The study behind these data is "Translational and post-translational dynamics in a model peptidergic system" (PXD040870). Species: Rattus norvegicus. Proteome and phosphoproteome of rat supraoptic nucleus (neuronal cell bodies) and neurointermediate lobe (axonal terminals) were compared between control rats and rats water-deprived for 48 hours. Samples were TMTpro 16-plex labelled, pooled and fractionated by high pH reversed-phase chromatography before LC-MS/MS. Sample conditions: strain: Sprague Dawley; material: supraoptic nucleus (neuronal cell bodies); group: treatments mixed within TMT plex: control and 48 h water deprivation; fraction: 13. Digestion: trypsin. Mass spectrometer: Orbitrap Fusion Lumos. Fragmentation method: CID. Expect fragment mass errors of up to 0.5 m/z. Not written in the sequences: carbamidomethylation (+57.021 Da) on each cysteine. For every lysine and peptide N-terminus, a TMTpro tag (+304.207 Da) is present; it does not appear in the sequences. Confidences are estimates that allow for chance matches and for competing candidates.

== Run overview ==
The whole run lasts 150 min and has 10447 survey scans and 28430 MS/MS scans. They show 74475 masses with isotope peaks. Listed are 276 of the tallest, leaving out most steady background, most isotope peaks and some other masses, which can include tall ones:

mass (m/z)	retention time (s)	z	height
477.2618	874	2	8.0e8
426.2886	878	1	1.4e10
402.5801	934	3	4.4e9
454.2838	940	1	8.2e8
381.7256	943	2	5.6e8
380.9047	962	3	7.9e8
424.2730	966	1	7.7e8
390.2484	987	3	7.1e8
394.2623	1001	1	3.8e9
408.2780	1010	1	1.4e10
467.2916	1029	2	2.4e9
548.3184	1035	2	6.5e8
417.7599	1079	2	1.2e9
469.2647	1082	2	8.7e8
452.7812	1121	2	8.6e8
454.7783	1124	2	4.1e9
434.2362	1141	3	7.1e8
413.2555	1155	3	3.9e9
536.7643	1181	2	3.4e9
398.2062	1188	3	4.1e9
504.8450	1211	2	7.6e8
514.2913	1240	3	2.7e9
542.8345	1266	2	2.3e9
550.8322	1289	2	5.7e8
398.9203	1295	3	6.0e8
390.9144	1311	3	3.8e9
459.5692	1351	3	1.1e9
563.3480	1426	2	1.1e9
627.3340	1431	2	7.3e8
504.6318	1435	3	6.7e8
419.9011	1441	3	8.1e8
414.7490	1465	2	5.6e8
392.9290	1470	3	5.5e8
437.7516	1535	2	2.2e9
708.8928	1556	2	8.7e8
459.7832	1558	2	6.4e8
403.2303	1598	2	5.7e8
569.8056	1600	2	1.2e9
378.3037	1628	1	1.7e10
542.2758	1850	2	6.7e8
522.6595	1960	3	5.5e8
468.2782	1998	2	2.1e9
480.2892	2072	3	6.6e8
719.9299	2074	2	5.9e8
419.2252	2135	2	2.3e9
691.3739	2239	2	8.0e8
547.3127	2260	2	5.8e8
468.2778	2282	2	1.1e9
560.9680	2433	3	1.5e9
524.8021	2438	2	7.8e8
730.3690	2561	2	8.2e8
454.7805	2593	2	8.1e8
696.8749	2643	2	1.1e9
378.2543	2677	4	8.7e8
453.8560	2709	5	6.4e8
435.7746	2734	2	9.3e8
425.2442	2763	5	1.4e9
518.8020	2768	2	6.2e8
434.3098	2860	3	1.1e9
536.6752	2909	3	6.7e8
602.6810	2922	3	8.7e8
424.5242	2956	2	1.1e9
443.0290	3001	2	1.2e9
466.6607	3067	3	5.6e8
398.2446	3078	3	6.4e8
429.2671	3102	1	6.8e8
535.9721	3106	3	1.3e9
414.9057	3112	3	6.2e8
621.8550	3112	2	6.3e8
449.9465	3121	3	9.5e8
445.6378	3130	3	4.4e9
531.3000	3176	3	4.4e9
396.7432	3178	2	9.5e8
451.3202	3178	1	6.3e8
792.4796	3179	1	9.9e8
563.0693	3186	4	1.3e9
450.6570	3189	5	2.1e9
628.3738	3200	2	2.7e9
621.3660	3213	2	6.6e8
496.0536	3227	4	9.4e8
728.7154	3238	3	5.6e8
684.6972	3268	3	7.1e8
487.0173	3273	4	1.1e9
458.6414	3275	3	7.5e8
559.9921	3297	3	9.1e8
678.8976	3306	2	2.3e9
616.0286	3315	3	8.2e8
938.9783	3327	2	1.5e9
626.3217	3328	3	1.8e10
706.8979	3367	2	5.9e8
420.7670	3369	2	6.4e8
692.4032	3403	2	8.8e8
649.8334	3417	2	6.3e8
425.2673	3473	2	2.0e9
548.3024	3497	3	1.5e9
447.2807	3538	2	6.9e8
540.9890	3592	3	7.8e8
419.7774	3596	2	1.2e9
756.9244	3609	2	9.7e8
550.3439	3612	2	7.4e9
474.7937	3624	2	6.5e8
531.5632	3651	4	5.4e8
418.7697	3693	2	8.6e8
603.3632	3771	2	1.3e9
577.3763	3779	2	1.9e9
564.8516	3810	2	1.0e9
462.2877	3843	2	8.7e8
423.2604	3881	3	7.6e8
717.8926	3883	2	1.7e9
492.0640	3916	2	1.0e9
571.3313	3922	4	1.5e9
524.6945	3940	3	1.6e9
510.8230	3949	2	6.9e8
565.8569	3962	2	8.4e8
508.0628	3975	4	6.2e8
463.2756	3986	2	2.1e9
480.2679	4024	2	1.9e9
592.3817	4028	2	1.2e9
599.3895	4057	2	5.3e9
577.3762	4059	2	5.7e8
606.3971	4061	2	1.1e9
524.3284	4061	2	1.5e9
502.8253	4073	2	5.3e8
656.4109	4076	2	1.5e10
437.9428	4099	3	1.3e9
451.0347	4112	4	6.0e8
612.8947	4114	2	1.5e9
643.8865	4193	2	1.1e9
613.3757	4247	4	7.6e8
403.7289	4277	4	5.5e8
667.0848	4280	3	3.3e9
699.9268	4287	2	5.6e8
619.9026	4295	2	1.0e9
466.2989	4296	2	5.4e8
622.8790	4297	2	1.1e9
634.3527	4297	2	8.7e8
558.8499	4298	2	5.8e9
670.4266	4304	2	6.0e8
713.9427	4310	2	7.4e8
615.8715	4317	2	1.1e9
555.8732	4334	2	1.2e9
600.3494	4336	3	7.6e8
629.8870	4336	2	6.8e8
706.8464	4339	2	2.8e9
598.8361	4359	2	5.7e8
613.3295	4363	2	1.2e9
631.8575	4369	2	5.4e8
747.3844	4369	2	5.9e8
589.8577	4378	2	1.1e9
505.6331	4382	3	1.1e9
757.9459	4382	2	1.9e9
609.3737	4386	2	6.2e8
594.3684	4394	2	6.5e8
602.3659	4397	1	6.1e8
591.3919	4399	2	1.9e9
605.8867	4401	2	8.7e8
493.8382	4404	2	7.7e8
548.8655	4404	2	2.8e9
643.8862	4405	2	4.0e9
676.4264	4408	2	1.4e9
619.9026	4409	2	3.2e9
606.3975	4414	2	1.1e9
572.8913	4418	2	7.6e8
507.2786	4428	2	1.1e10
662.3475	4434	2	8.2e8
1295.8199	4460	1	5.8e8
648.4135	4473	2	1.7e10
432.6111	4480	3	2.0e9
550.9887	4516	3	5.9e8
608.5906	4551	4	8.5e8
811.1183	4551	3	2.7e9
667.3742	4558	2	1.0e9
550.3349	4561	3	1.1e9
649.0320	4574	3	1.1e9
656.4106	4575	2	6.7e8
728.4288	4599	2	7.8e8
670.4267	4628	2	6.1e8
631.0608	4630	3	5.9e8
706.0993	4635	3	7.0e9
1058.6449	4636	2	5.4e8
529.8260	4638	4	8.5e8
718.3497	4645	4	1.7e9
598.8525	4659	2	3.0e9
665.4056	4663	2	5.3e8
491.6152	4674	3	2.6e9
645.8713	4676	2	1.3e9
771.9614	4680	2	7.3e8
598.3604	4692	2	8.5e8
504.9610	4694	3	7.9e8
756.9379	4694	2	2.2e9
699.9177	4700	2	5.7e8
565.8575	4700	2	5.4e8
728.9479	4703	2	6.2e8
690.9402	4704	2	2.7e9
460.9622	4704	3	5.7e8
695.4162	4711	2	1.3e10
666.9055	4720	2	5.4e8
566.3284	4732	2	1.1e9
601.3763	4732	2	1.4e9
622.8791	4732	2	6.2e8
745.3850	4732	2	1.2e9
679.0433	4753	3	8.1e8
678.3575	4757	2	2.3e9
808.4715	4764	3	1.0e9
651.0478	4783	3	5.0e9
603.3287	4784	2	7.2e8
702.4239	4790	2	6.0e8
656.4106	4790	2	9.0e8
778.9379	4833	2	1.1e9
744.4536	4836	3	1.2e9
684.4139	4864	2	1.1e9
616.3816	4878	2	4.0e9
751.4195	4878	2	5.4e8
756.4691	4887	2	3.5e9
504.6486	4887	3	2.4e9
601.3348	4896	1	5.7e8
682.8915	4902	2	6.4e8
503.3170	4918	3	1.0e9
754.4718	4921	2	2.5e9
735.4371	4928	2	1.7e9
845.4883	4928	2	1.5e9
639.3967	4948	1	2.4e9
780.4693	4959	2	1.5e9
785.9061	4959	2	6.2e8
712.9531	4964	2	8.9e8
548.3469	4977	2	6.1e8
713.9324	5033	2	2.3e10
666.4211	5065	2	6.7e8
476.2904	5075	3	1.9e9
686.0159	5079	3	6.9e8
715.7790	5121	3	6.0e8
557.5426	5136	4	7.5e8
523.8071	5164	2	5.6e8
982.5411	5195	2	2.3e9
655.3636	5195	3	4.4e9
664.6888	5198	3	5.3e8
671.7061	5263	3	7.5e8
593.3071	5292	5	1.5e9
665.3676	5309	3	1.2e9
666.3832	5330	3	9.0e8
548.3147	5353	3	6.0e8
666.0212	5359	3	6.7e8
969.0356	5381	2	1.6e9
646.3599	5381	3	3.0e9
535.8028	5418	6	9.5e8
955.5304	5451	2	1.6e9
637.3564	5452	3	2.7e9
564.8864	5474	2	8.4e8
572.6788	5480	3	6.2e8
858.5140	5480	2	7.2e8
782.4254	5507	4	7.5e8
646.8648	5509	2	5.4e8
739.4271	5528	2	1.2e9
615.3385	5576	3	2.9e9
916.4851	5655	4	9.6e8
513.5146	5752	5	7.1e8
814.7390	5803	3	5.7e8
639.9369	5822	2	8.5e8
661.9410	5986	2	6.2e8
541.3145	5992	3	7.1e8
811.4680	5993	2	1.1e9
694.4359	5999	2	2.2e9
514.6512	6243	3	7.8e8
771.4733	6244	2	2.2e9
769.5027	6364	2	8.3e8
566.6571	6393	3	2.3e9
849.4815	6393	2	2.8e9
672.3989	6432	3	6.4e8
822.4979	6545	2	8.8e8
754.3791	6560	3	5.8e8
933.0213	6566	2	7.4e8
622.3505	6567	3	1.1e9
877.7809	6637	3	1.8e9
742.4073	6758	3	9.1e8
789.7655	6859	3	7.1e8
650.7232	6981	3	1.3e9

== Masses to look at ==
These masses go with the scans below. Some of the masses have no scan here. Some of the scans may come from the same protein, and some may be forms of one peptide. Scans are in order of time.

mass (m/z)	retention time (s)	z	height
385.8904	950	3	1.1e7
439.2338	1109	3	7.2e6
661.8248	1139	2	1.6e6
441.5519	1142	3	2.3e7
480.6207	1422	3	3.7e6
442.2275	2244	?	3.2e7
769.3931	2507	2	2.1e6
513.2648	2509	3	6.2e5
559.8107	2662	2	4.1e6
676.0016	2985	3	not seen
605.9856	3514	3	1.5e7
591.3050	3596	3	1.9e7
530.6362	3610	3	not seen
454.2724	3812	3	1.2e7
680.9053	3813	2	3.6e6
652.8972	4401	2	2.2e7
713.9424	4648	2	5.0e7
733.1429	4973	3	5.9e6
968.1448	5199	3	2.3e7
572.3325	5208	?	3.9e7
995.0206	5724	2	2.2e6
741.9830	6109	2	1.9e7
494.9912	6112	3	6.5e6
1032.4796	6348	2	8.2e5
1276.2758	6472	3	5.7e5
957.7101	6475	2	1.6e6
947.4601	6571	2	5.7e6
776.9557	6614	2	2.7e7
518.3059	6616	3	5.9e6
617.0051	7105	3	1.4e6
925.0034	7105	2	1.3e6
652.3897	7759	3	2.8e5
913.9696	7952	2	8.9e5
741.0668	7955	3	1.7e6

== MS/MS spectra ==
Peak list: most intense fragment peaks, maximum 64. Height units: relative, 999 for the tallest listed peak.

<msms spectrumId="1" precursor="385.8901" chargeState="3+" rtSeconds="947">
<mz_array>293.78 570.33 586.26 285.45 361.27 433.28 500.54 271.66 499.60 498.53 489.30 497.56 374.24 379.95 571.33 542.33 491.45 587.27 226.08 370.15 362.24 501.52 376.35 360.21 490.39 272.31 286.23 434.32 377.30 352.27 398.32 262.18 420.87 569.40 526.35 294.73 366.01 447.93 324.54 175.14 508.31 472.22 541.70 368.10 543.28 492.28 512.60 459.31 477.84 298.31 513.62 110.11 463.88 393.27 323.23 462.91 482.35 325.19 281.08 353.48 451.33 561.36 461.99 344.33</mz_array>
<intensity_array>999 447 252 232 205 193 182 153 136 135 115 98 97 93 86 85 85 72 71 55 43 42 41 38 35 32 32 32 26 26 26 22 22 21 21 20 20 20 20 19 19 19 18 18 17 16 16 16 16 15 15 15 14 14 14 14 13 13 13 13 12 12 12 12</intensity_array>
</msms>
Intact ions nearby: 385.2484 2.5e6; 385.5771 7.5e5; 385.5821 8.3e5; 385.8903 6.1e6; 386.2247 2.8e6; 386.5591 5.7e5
Putative peptide: AGHPQVSR, 99%
Protein: Protein transport protein Sec31A (Sec31a, Q9Z2Q1)
Labelled peaks: 262.18 = y2, 293.78 = y5^2, 361.27 = y3, 376.35 = b1, 379.95 = precursor-18^3, 398.32 = b5^2, 433.28 = b2, 434.32 = b2 13C, 489.30 = y4, 490.39 = y4 13C, 491.45 = b7^2, 542.33 = a3, 570.33 = b3, 571.33 = b3 13C, 586.26 = y5, 587.27 = y5 13C

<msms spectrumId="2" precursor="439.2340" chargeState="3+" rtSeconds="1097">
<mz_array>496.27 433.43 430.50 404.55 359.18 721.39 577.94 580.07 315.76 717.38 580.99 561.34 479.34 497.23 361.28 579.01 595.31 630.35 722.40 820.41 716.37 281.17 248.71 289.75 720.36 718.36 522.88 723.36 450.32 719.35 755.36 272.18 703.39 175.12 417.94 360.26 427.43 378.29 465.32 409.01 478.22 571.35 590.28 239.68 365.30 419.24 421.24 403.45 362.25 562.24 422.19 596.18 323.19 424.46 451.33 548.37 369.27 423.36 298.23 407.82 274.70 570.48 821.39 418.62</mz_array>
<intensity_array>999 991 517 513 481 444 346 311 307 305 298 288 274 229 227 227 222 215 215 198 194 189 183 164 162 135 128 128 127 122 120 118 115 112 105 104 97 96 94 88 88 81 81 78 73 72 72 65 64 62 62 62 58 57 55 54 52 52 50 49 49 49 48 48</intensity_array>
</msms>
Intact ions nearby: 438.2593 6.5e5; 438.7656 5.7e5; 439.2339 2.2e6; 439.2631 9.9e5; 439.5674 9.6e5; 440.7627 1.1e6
Putative peptide: GAQCVHSPR, 99%
Protein: SKI2 subunit of superkiller complex (Skic2, A0ABK0KVJ4)
Labelled peaks: 175.12 = y1, 239.68 = y4-18^2, 248.71 = y4^2, 272.18 = y2, 298.23 = y5^2, 359.18 = y3, 360.26 = y3 13C, 361.28 = b4^2, 362.25 = b1, 369.27 = y6-18^2, 378.29 = y6^2, 478.22 = y8^2 or y4-18, 479.34 = b6^2, 496.27 = y4, 497.23 = y4 13C, 522.88 = b7^2, 561.34 = b3, 562.24 = b3 13C, 571.35 = b8^2, 595.31 = y5, 596.18 = y5 13C, 703.39 = b4-18, 721.39 = b4, 722.40 = b4 13C, 755.36 = y6, 820.41 = b5, 821.39 = b5 13C

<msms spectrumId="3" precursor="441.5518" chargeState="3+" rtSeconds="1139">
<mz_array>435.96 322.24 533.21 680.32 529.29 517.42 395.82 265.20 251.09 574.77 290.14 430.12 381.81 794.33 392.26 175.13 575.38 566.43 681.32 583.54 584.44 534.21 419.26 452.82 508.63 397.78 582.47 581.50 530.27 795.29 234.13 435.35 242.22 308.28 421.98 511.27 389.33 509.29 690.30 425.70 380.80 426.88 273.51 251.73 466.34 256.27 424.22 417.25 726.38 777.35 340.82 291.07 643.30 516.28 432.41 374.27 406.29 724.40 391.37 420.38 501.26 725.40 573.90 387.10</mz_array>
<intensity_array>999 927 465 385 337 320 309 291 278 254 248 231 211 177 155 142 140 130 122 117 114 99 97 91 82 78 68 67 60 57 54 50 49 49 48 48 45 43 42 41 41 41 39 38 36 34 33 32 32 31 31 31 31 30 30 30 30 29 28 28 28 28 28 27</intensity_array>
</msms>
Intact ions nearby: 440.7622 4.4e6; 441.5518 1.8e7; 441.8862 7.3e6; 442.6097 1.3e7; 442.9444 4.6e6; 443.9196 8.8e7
Putative peptide: SHNFNEDR, 99%
Protein: Dmx-like 2 (Dmxl2, F1M3W5)
Labelled peaks: 175.13 = y1, 265.20 = b2^2, 290.14 = y2, 322.24 = b3^2, 340.82 = y5^2, 392.26 = b1, 395.82 = b4^2, 397.78 = y6^2, 419.26 = y3, 420.38 = y3 13C, 452.82 = b5^2, 466.34 = y7^2, 511.27 = b2-18, 517.42 = b6^2, 529.29 = b2, 530.27 = b2 13C, 533.21 = y4, 534.21 = y4 13C, 574.77 = b7^2, 643.30 = b3, 680.32 = y5, 681.32 = y5 13C, 794.33 = y6, 795.29 = y6 13C

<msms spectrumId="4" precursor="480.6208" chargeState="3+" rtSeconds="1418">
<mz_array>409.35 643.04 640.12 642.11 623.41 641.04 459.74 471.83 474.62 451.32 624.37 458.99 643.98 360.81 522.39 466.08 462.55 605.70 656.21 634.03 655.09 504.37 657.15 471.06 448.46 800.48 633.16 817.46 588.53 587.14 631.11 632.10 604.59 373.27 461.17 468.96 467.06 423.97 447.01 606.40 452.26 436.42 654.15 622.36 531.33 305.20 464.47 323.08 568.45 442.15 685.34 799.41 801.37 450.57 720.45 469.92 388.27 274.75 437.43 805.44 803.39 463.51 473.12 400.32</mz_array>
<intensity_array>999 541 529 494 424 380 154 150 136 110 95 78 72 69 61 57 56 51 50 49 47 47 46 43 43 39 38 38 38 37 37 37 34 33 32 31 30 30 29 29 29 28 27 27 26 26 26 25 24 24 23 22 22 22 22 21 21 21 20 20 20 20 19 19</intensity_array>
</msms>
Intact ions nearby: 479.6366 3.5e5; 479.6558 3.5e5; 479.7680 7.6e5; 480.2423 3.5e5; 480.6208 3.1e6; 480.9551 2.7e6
Putative peptide: RSPGDTAK, 99%
Protein: Peroxisomal biogenesis factor 19 (Pex19, Q9QYU1)
Labelled peaks: 409.35 = b5^2, 451.32 = y1, 452.26 = y1 13C, 459.74 = b6^2, 474.62 = precursor-18^3, 522.39 = y2, 623.41 = y3, 624.37 = y3 13C, 817.46 = b5

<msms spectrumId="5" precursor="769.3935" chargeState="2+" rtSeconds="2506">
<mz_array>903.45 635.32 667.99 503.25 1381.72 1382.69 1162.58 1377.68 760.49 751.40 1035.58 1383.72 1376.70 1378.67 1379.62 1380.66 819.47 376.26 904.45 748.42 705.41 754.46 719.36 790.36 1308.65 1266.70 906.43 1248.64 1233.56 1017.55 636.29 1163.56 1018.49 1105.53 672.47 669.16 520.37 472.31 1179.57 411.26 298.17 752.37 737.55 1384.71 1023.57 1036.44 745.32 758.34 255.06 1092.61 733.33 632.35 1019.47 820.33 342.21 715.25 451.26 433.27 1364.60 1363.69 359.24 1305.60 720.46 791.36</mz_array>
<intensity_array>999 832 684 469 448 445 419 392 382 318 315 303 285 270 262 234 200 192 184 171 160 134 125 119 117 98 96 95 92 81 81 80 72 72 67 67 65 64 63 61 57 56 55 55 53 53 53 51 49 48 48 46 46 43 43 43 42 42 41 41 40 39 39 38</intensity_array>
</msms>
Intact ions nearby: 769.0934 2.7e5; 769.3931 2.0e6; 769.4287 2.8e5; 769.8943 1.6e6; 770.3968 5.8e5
Putative peptide: AGSDLASEGSSPR, 99%
Protein: Transmembrane protein 229A (Tmem229a, A0ABK0LBW2)
Labelled peaks: 255.06 = y2-17, 342.21 = y3-17, 359.24 = y3, 376.26 = b1, 433.27 = b2, 503.25 = y5, 520.37 = b3, 632.35 = y6, 635.32 = b4, 636.29 = b4 13C, 719.36 = y7, 748.42 = b5, 760.49 = precursor-18^2, 790.36 = y8, 791.36 = y8 13C, 819.47 = b6, 820.33 = b6 13C, 903.45 = y9, 904.45 = y9 13C, 906.43 = b7, 1017.55 = b8-18, 1035.58 = b8, 1036.44 = b8 13C, 1092.61 = b9, 1105.53 = y11, 1162.58 = y12, 1163.56 = y12 13C, 1179.57 = b10, 1248.64 = b11-18, 1266.70 = b11, 1363.69 = b12, 1364.60 = b12 13C

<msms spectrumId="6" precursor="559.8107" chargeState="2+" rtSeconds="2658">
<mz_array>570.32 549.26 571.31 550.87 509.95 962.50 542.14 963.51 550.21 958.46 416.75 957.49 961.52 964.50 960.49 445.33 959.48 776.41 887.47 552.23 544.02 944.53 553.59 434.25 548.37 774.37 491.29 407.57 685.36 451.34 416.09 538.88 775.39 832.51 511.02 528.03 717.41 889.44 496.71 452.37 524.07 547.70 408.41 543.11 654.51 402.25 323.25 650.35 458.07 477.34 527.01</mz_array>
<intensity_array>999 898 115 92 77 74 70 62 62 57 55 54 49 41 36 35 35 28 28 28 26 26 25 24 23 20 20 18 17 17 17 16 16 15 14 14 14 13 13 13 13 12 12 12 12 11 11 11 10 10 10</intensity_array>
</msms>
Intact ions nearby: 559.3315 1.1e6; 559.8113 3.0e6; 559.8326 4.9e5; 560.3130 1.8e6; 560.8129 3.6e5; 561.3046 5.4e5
Putative peptide: EDPAGLGR, 80%; else something else, 20%
Labelled peaks: 434.25 = b1, 549.26 = b2, 550.21 = b2 13C, 550.87 = precursor-18^2, 570.32 = y6, 571.31 = y6 13C, 774.37 = b5, 887.47 = b6, 944.53 = b7

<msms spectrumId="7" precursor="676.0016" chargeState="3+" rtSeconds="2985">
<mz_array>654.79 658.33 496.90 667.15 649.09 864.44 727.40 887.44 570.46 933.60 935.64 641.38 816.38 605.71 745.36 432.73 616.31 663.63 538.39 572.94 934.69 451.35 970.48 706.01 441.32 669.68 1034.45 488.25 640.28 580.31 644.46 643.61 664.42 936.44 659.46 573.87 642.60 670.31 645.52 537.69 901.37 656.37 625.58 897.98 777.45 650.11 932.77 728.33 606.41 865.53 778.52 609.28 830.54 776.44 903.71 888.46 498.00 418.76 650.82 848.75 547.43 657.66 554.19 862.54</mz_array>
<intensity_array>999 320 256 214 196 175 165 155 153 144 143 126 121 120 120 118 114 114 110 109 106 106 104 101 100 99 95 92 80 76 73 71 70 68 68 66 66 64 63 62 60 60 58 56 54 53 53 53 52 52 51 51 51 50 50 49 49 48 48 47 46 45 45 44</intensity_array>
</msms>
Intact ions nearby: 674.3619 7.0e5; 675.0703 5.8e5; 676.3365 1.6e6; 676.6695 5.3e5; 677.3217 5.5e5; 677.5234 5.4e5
Putative peptide: QFFHQM[Oxidation]AAEQGQAGR, 99%
Protein: Proline dehydrogenase (Prodh, F1MAR6)
Labelled peaks: 432.73 = b4^2, 488.25 = y5, 496.90 = b5^2, 570.46 = b6^2, 572.94 = y11-18^2, 580.31 = b2, 605.71 = b7^2, 616.31 = y6, 641.38 = b8^2 or y12-18^2, 706.01 = b9^2, 727.40 = b3, 745.36 = y7, 816.38 = y8, 862.54 = b12^2, 864.44 = b4, 865.53 = b4 13C, 887.44 = y9, 888.46 = y9 13C, 897.98 = b13^2, 1034.45 = y10

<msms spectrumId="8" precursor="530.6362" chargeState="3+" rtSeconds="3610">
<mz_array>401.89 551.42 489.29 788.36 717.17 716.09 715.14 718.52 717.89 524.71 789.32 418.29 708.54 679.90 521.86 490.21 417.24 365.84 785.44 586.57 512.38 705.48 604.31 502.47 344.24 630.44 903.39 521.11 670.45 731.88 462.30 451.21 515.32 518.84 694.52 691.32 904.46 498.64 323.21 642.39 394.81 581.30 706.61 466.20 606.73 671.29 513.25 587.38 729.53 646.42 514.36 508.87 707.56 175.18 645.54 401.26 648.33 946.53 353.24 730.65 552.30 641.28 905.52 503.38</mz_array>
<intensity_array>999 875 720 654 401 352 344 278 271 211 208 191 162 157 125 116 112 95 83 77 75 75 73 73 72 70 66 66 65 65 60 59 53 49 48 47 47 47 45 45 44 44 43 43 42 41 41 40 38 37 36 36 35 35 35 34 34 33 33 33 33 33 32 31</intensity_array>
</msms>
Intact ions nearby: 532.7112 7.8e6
Putative peptide: LLRDPSDASVGR, 99%
Protein: Secretogranin-1 (Chgb, O35314)
Labelled peaks: 175.18 = y1, 394.81 = y8^2, 401.26 = y4-17, 401.89 = b4^2, 418.29 = y4 or b1, 489.29 = y5, 490.21 = y5 13C, 524.71 = precursor-18^3, 551.42 = b7^2, 604.31 = y6, 630.44 = b9^2, 670.45 = b3-17, 679.90 = b10^2, 691.32 = y7, 708.54 = b11^2, 785.44 = b4-17, 788.36 = y8, 789.32 = y8 13C, 903.39 = y9, 904.46 = y9 13C

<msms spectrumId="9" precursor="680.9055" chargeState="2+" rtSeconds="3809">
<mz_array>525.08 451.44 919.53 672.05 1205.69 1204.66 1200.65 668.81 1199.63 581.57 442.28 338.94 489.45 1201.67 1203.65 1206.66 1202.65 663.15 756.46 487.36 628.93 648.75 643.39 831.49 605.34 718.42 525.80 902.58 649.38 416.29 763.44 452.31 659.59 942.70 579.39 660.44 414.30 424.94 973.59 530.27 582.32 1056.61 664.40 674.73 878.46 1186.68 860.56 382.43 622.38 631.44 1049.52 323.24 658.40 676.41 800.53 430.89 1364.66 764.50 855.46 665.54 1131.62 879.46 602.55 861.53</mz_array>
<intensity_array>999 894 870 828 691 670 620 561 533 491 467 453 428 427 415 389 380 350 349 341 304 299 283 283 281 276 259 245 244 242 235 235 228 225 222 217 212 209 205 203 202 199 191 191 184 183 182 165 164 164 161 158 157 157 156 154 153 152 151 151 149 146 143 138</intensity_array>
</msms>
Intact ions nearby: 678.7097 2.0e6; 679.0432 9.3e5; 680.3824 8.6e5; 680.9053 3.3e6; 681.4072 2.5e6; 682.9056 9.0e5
Putative peptide: HYLLAAVNR, 99%
Protein: Tetratricopeptide repeat protein 9C (Ttc9c, Q6P5P3)
Labelled peaks: 414.30 = a1, 416.29 = b4^2, 442.28 = b1, 487.36 = b6^2, 530.27 = y5, 605.34 = b2, 643.39 = y6, 672.05 = precursor-18^2, 718.42 = b3, 756.46 = y7, 831.49 = b4, 902.58 = b5, 919.53 = y8, 973.59 = b6, 1186.68 = b8

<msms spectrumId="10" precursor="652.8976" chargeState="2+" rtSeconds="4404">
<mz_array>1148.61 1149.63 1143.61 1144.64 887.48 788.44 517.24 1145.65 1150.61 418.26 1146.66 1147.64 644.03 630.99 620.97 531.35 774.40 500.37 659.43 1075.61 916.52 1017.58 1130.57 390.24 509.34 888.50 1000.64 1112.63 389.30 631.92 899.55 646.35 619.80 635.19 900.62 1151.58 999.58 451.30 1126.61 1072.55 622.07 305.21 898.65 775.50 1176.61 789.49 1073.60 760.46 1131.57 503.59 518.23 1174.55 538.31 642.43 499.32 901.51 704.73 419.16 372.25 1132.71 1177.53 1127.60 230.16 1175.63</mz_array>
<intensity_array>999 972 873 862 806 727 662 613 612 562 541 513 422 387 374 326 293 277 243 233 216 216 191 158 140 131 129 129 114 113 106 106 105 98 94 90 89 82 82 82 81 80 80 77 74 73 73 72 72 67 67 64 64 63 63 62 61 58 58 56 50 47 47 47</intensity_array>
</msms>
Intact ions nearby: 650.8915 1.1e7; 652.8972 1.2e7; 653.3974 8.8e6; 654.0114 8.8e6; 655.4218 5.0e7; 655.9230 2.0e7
Putative peptide: LLQEQTLR, 99%
Protein: Voltage-dependent L-type calcium channel subunit beta-1 (Cacnb1, P54283)
Labelled peaks: 372.25 = y3-17, 389.30 = y3, 390.24 = a1, 418.26 = b1, 419.16 = b1 13C, 499.32 = y4-18, 517.24 = y4, 518.23 = y4 13C, 531.35 = b2, 642.43 = b3-17, 644.03 = precursor-18^2, 646.35 = y5, 659.43 = b3, 760.46 = a4, 774.40 = y6, 775.50 = y6 13C, 788.44 = b4, 789.49 = b4 13C, 887.48 = y7, 888.50 = y7 13C, 898.65 = b5-18, 899.55 = b5-17, 916.52 = b5, 999.58 = b6-18, 1000.64 = b6-17, 1017.58 = b6, 1112.63 = b7-18, 1130.57 = b7, 1131.57 = b7 13C

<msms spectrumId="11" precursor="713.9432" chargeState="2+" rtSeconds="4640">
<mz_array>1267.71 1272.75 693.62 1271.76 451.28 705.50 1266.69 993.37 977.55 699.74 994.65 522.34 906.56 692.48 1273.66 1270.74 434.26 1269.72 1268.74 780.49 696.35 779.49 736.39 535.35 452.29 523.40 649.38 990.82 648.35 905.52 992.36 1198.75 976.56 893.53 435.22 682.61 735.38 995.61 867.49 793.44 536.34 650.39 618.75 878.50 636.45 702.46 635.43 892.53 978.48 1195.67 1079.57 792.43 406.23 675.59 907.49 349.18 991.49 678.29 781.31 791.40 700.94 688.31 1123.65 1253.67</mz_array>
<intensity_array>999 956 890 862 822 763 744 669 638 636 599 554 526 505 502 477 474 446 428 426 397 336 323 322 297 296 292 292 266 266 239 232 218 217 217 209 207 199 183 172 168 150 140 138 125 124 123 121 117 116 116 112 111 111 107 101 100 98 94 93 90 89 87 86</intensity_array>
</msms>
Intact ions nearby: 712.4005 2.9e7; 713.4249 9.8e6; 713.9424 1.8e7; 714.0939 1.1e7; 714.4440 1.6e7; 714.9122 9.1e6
Putative peptide: ETLSGLAK, 99%
Protein: Peroxisomal biogenesis factor 19 (Pex19, Q9QYU1)
Labelled peaks: 406.23 = a1, 434.26 = b1, 451.28 = y1, 452.29 = y1 13C, 522.34 = y2, 535.35 = b2, 635.43 = y3, 648.35 = b3, 692.48 = y4, 735.38 = b4, 779.49 = y5, 792.43 = b5, 892.53 = y6, 905.52 = b6, 976.56 = b7

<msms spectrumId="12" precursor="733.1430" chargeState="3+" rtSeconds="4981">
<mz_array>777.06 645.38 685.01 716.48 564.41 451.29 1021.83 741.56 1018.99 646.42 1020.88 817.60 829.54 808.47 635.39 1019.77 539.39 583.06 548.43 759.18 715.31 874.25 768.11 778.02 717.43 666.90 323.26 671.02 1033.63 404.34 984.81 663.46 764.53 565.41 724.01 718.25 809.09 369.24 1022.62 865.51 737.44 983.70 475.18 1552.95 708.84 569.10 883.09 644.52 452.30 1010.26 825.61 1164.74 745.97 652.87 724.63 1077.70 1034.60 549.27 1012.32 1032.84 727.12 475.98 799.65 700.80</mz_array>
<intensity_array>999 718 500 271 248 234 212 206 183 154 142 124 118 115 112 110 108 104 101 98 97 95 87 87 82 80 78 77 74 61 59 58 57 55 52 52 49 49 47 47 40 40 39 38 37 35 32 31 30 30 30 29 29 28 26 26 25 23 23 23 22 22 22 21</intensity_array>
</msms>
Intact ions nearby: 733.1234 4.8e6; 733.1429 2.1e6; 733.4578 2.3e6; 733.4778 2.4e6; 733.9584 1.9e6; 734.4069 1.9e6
Putative peptide: KVLQSPATTVLK, 99%
Protein: Polyribonucleotide nucleotidyltransferase 1, mitochondrial (Pnpt1, G3V6G7)
Labelled peaks: 369.24 = b1^2, 451.29 = y1, 452.30 = y1 13C, 539.39 = b4^2, 564.41 = y2, 565.41 = y2 13C, 583.06 = b5^2, 645.38 = y3-18, 646.42 = y3-18 13C, 663.46 = y3, 666.90 = b7^2, 737.44 = b1, 759.18 = b9-18^2, 764.53 = y4, 768.11 = b9^2, 808.47 = b10-18^2 or a2, 817.60 = b10^2, 865.51 = y5, 874.25 = b11^2, 1033.63 = y7, 1034.60 = y7 13C, 1077.70 = b4, 1164.74 = b5

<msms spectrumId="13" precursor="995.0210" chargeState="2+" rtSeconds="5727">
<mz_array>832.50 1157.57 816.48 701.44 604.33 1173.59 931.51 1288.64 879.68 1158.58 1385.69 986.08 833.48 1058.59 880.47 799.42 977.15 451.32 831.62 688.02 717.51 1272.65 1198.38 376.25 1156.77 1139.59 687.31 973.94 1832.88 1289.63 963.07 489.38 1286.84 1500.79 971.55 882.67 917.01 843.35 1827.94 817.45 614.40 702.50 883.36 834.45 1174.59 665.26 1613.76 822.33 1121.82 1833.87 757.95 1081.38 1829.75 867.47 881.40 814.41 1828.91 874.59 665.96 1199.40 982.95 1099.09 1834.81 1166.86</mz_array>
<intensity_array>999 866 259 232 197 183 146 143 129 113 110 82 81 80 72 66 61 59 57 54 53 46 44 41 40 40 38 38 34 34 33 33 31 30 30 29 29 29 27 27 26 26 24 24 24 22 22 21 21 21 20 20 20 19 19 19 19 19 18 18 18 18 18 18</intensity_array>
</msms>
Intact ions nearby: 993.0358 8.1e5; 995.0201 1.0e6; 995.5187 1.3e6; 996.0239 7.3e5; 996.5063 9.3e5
Putative peptide: ALDLDPEN[Deamidated]DSYK, 99%
Protein: Small glutamine-rich tetratricopeptide repeat-containing protein beta (Sgtb, Q80W98)
Labelled peaks: 376.25 = b1, 451.32 = y1, 489.38 = b2, 604.33 = b3, 614.40 = y2, 701.44 = y3, 702.50 = y3 13C, 717.51 = b4, 799.42 = y4-17, 814.41 = b5-18, 816.48 = y4, 817.45 = y4 13C, 832.50 = b5, 833.48 = b5 13C, 931.51 = y5, 986.08 = precursor-18^2, 1058.59 = b7, 1139.59 = y7-18, 1157.57 = y7, 1158.58 = y7 13C, 1173.59 = b8, 1174.59 = b8 13C, 1272.65 = y8, 1288.64 = b9, 1289.63 = b9 13C, 1385.69 = y9, 1500.79 = y10, 1613.76 = y11

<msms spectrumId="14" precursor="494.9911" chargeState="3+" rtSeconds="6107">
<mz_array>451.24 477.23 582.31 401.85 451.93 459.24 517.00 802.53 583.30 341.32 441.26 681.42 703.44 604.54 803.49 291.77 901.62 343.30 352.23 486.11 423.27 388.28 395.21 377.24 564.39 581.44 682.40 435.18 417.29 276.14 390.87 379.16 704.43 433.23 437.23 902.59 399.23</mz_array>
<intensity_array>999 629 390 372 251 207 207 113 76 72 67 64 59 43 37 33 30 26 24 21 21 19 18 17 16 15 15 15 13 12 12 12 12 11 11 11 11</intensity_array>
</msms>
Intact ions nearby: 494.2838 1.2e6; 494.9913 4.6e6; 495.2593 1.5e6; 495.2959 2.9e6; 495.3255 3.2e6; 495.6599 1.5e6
Putative peptide: LITAVVMK, 99%
Protein: Protein transport protein Sec31A (Sec31a, Q9Z2Q1)
Labelled peaks: 291.77 = y2^2, 341.32 = y3^2, 343.30 = b4-18^2, 352.23 = b4^2, 401.85 = b5^2, 451.24 = y1 or b6^2, 477.23 = y6^2, 517.00 = b7^2, 582.31 = y2, 583.30 = y2 13C, 604.54 = a3, 681.42 = y3, 682.40 = y3 13C, 703.44 = b4, 704.43 = b4 13C, 802.53 = b5, 803.49 = b5 13C, 901.62 = b6, 902.59 = b6 13C

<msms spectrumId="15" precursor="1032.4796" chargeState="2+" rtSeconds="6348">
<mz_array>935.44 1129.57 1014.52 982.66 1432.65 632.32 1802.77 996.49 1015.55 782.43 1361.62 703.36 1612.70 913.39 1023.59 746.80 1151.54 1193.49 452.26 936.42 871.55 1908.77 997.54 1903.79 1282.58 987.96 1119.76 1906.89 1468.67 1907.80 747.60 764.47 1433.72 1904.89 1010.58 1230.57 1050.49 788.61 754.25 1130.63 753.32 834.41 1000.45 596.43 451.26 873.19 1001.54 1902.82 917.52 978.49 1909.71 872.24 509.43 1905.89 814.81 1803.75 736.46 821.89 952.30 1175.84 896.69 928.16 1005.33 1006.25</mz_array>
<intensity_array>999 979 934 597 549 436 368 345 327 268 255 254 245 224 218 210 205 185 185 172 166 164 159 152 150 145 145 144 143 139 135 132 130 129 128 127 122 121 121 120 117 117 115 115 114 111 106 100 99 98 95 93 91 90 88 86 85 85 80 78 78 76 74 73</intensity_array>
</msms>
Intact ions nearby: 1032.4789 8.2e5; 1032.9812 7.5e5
Putative peptide: FGSWMTDTMAPSADSR, 99%
Protein: Noelin-2 (Olfm2, Q568Y7)
Labelled peaks: 452.26 = b1, 509.43 = b2, 596.43 = b3, 632.32 = y6, 703.36 = y7, 764.47 = b4-18, 782.43 = b4, 834.41 = y8, 913.39 = b5, 917.52 = y9-18, 935.44 = y9, 936.42 = y9 13C, 996.49 = b6-18, 997.54 = b6-18 13C, 1014.52 = b6, 1015.55 = b6 13C, 1023.59 = precursor-18^2, 1050.49 = y10, 1129.57 = b7, 1130.63 = b7 13C, 1151.54 = y11, 1230.57 = b8, 1282.58 = y12, 1361.62 = b9, 1432.65 = b10, 1433.72 = b10 13C, 1468.67 = y13, 1612.70 = y15, 1802.77 = b14, 1803.75 = b14 13C

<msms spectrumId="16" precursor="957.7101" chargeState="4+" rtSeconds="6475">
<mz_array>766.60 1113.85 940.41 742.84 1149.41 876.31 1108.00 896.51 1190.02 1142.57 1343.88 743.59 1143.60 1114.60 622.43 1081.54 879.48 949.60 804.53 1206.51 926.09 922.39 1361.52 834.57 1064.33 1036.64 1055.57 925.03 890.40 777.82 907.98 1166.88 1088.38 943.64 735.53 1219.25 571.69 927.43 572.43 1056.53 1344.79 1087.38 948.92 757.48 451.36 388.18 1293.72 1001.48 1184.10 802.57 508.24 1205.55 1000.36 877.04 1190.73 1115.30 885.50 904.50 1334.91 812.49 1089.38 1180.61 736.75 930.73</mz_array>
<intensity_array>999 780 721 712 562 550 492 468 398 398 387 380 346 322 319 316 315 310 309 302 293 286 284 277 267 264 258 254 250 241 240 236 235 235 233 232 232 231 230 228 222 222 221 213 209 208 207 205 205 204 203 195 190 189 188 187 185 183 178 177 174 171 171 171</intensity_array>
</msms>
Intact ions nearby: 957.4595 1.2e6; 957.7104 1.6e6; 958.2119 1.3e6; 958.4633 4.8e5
Putative peptide: GYSSLDQSPDEKPLVALDTDSDDDFDMSR isolated at M+1, 85%; else something else, 15%
Protein: Family with sequence similarity 219, member A (Fam219a, D4AAI7)
Labelled peaks: 508.24 = y4, 812.49 = b5, 885.50 = y7, 907.98 = y16^2, 925.03 = y22^3, 927.43 = b6, 1000.36 = y8, 1055.57 = b7, 1087.38 = y9, 1142.57 = b8, 1143.60 = b8 13C, 1205.55 = b17^2

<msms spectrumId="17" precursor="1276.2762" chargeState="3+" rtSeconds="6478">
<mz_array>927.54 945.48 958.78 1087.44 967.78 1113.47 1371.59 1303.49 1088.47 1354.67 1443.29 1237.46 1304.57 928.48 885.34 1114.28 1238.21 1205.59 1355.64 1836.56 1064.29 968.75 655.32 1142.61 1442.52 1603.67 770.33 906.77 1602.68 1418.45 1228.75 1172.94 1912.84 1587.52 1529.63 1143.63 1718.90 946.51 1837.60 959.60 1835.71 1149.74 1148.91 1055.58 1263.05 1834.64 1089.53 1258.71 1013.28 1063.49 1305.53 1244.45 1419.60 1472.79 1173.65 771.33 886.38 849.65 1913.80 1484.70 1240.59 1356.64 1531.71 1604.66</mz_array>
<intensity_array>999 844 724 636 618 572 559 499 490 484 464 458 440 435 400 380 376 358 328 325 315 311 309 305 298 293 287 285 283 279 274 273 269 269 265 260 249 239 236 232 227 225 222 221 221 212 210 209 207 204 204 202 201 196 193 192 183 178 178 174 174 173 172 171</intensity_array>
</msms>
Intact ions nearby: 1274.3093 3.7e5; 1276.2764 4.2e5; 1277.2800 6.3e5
Putative peptide: GYSSLDQSPDEKPLVALDTDSDDDFDMSR, 99%
Protein: Family with sequence similarity 219, member A (Fam219a, D4AAI7)
Labelled peaks: 655.32 = y5, 770.33 = y6, 885.34 = y7, 886.38 = y7 13C, 927.54 = b6, 928.48 = b6 13C, 958.78 = b12^2, 967.78 = y23^3, 1055.58 = b7, 1063.49 = b14^2, 1087.44 = y9, 1088.47 = y9 13C, 1113.47 = b15^2, 1142.61 = b8, 1143.63 = b8 13C, 1148.91 = b16^2, 1172.94 = y18^2, 1205.59 = b17^2, 1237.46 = y19^2, 1263.05 = b18^2, 1303.49 = y11, 1304.57 = y11 13C, 1354.67 = b10, 1355.64 = b10 13C, 1418.45 = y12, 1419.60 = y12 13C, 1529.63 = b23^2, 1531.71 = y13, 1602.68 = y14, 1603.67 = y14 13C

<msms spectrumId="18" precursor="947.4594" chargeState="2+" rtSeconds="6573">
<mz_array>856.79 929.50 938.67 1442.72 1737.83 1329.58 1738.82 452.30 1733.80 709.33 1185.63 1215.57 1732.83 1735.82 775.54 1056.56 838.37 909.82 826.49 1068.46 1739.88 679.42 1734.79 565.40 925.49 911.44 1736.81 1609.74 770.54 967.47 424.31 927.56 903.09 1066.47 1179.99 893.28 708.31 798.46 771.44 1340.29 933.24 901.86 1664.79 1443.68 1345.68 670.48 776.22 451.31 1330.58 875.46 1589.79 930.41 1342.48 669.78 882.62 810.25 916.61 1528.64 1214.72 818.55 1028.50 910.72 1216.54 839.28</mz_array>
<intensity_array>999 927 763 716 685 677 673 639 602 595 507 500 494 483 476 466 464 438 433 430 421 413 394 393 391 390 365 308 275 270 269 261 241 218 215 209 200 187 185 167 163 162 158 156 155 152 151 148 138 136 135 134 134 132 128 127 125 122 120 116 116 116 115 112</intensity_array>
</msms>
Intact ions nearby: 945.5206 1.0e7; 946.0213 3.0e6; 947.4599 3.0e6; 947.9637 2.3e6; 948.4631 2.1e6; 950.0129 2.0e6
Putative peptide: FLNFTEECTSWR, 99%
Protein: von Willebrand factor A domain-containing protein 8 (Vwa8, A0A0G2K3W1)
Labelled peaks: 424.31 = a1, 452.30 = b1, 565.40 = b2, 679.42 = b3, 709.33 = y5, 798.46 = a4, 826.49 = b4, 838.37 = y6, 839.28 = y6 13C, 927.56 = b5, 938.67 = precursor-18^2, 967.47 = y7, 1056.56 = b6, 1068.46 = y8, 1185.63 = b7, 1215.57 = y9, 1216.54 = y9 13C, 1329.58 = y10, 1330.58 = y10 13C, 1345.68 = b8, 1442.72 = y11, 1443.68 = y11 13C

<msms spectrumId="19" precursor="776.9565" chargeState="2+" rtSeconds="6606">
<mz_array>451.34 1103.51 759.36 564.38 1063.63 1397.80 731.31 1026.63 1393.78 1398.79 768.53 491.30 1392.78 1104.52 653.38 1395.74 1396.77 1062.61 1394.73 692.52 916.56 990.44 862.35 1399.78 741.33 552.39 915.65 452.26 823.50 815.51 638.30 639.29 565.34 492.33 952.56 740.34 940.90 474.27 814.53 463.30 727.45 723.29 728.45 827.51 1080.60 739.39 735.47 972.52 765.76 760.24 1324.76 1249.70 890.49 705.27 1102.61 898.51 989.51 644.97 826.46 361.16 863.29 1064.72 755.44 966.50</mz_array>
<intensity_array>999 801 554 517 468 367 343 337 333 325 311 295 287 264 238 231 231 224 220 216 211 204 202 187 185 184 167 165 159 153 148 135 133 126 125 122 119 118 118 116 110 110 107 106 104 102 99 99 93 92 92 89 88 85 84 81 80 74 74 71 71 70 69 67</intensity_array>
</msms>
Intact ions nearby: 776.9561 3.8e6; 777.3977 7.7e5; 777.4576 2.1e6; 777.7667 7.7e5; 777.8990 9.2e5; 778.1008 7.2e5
Putative peptide: WFTSYLK, 99%
Protein: Mitochondrial amidoxime reducing component 2 (Mtarc2, O88994)
Labelled peaks: 451.34 = y1, 452.26 = y1 13C, 463.30 = a1, 491.30 = b1, 492.33 = b1 13C, 564.38 = y2, 565.34 = y2 13C, 638.30 = b2, 727.45 = y3, 739.39 = b3, 814.53 = y4, 826.46 = b4, 898.51 = y5-17, 915.65 = y5, 989.51 = b5, 1062.61 = y6, 1102.61 = b6

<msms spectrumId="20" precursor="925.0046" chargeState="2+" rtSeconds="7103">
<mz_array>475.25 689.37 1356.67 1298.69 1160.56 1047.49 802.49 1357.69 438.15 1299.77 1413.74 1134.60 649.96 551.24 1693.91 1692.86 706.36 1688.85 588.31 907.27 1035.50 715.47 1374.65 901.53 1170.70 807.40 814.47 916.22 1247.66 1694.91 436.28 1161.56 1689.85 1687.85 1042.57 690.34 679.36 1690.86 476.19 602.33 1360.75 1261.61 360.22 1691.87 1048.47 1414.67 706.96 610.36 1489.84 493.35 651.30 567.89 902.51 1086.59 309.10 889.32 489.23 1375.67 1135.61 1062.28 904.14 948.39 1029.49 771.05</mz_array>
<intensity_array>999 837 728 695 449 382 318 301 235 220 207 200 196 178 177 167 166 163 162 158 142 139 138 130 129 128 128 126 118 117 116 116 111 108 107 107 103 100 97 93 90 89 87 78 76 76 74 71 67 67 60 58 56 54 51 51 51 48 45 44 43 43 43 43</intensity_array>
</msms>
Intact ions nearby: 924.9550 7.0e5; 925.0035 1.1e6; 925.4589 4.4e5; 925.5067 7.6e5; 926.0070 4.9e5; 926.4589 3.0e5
Putative peptide: MGWQDIVLLEQGR, 99%
Protein: Pyruvate dehydrogenase phosphatase regulatory subunit, mitochondrial (Pdpr, A0A8I5ZQQ3)
Labelled peaks: 360.22 = y3, 436.28 = b1, 475.25 = b2-18, 476.19 = b2-18 13C, 489.23 = y4, 493.35 = b2, 602.33 = y5, 651.30 = a3, 679.36 = b3, 715.47 = y6, 807.40 = b4, 814.47 = y7, 916.22 = precursor-18^2, 1035.50 = b6, 1042.57 = y9, 1134.60 = b7, 1135.61 = b7 13C, 1170.70 = y10, 1247.66 = b8, 1356.67 = y11, 1357.69 = y11 13C, 1360.75 = b9, 1413.74 = y12, 1414.67 = y12 13C, 1489.84 = b10

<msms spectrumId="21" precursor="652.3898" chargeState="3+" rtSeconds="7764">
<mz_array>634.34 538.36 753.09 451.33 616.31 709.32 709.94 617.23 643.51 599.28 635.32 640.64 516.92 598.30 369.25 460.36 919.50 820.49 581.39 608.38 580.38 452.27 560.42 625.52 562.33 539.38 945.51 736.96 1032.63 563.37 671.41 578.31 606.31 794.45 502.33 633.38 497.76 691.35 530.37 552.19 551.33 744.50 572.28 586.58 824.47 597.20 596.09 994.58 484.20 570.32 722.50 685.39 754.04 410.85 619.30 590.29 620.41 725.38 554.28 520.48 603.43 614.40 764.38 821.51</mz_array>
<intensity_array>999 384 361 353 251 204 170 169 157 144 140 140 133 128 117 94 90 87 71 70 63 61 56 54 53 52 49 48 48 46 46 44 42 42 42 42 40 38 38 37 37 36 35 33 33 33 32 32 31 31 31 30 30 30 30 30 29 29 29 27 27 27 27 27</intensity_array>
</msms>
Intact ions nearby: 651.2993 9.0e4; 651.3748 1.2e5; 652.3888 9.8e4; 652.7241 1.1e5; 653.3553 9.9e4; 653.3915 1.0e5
Putative peptide: CIIEVLSNALSK, 95%
Protein: Secretogranin-1 (Chgb, O35314)
Labelled peaks: 451.33 = y1, 452.27 = y1 13C, 460.36 = b5^2, 516.92 = b6^2, 538.36 = y2, 539.38 = y2 13C, 578.31 = b2, 634.34 = y3-17, 635.32 = y3-17 13C, 691.35 = b3, 709.32 = b10^2, 722.50 = y4, 753.09 = b11^2, 820.49 = b4, 821.51 = b4 13C, 919.50 = b5, 1032.63 = b6

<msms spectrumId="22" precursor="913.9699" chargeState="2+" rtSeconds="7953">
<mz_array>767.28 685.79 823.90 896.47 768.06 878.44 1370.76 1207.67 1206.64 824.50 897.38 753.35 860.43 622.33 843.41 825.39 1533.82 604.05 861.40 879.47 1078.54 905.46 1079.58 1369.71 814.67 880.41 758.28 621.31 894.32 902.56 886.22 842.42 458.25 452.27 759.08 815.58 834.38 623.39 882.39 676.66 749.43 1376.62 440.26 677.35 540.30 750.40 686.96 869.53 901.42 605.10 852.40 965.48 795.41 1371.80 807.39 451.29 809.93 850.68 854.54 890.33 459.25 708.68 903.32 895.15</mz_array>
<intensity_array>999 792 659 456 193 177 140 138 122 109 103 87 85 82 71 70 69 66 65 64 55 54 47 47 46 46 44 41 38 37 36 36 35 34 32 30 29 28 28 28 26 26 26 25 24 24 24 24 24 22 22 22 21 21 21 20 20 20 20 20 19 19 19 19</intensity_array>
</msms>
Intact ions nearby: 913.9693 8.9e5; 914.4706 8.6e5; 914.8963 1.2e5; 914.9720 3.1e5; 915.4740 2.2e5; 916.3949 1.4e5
Putative peptide: FGIGDGNLQYYLY, 85%; else something else, 15%
Protein: Glycylpeptide N-tetradecanoyltransferase 1 (Nmt1, Q8K1Q0)
Labelled peaks: 440.26 = y3-18, 452.27 = b1, 458.25 = y3, 621.31 = y4, 622.33 = b3, 623.39 = b3 13C, 749.43 = y5, 965.48 = b7, 1078.54 = b8, 1079.58 = b8 13C, 1206.64 = b9, 1369.71 = b10

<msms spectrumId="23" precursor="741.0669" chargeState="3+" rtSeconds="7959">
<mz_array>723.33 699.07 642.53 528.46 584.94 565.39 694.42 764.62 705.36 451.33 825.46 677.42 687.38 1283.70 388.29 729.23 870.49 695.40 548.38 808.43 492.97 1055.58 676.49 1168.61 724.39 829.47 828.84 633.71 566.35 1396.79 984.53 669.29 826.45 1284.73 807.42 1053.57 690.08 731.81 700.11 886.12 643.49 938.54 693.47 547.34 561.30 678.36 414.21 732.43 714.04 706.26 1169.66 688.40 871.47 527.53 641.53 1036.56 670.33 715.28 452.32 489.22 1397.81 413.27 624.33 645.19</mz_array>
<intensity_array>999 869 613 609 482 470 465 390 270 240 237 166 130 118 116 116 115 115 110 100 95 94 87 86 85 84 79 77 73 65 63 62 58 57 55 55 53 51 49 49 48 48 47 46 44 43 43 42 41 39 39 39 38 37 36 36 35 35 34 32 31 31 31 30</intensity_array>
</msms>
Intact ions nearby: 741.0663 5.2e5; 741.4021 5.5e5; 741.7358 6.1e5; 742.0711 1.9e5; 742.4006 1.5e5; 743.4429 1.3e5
Putative peptide: GFDVFNALDLMENK, 99%
Protein: Glycylpeptide N-tetradecanoyltransferase 1 (Nmt1, Q8K1Q0)
Labelled peaks: 413.27 = y4^2, 451.33 = y1, 452.32 = y1 13C, 492.97 = b6^2, 528.46 = b7^2, 547.34 = y2-18, 548.38 = y2-17, 565.39 = y2, 566.35 = y2 13C, 584.94 = b8^2, 624.33 = b3, 642.53 = b9^2, 676.49 = y9^2, 677.42 = y3-17, 678.36 = y3-17 13C, 694.42 = y3, 695.40 = y3 13C, 699.07 = b10^2, 705.36 = b4-18, 706.26 = b4-18 13C, 723.33 = b4, 724.39 = b4 13C, 764.62 = b11^2, 807.42 = y4-18, 808.43 = y4-17, 825.46 = y4, 826.45 = y4 13C, 828.84 = b12^2, 870.49 = b5, 871.47 = b5 13C, 886.12 = b13^2, 938.54 = y5, 984.53 = b6, 1036.56 = y6-17, 1053.57 = y6, 1055.58 = b7, 1168.61 = b8, 1169.66 = b8 13C, 1283.70 = b9, 1284.73 = b9 13C, 1396.79 = b10, 1397.81 = b10 13C

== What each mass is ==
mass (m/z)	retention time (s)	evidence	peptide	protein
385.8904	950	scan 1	AGHPQVSR	Sec31a
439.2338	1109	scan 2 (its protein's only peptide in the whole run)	GAQCVHSPR	Skic2 (rests on one peptide)
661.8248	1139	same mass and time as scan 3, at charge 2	SHNFNEDR	Dmxl2
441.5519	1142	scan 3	SHNFNEDR	Dmxl2
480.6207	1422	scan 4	RSPGDTAK	Pex19
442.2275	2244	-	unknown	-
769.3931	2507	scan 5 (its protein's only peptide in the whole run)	AGSDLASEGSSPR	Tmem229a (rests on one peptide)
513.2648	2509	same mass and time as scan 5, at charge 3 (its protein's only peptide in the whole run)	AGSDLASEGSSPR	Tmem229a (rests on one peptide)
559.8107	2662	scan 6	EDPAGLGR (uncertain)	-
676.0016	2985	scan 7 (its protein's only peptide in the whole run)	QFFHQM[Oxidation]AAEQGQAGR	Prodh (rests on one peptide)
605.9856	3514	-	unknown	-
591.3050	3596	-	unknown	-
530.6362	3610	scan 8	LLRDPSDASVGR	Chgb
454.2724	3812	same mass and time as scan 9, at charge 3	HYLLAAVNR	Ttc9c
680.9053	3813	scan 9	HYLLAAVNR	Ttc9c
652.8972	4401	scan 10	LLQEQTLR	Cacnb1
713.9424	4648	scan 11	ETLSGLAK	Pex19
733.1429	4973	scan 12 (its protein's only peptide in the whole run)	KVLQSPATTVLK	Pnpt1 (rests on one peptide)
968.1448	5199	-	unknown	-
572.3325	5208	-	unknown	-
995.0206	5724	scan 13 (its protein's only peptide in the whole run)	ALDLDPEN[Deamidated]DSYK	Sgtb (rests on one peptide)
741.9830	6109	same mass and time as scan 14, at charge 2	LITAVVMK	Sec31a
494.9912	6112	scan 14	LITAVVMK	Sec31a
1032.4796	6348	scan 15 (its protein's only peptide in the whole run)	FGSWMTDTMAPSADSR	Olfm2 (rests on one peptide)
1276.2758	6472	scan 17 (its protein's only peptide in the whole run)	GYSSLDQSPDEKPLVALDTDSDDDFDMSR	Fam219a (rests on one peptide)
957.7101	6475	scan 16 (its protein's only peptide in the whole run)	GYSSLDQSPDEKPLVALDTDSDDDFDMSR isolated at M+1	Fam219a (rests on one peptide)
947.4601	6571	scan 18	FLNFTEECTSWR	Vwa8
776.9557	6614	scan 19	WFTSYLK	Mtarc2
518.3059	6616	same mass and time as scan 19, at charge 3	WFTSYLK	Mtarc2
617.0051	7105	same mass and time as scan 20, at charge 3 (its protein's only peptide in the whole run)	MGWQDIVLLEQGR	Pdpr (rests on one peptide)
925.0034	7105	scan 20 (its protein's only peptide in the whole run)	MGWQDIVLLEQGR	Pdpr (rests on one peptide)
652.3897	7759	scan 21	CIIEVLSNALSK	Chgb
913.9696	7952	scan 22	FGIGDGNLQYYLY	Nmt1
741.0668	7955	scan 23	GFDVFNALDLMENK	Nmt1

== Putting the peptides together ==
- Scans 1 and 14: 2 peptides of Protein transport protein Sec31A (Sec31a, Q9Z2Q1). These scans cover residues 628-635 and 818-825 of its 1249 residues.
- Scans 4 and 11: 2 peptides of Peroxisomal biogenesis factor 19 (Pex19, Q9QYU1). These scans cover residues 53-60 and 131-138 of its 299 residues.
- Scans 8 and 21: 2 peptides of Secretogranin-1 (Chgb, O35314). These scans cover residues 36-47 and 85-96 of its 675 residues.
- Scans 22 and 23: 2 peptides of Glycylpeptide N-tetradecanoyltransferase 1 (Nmt1, Q8K1Q0). These scans cover residues 446-459 and 467-479 of its 496 residues.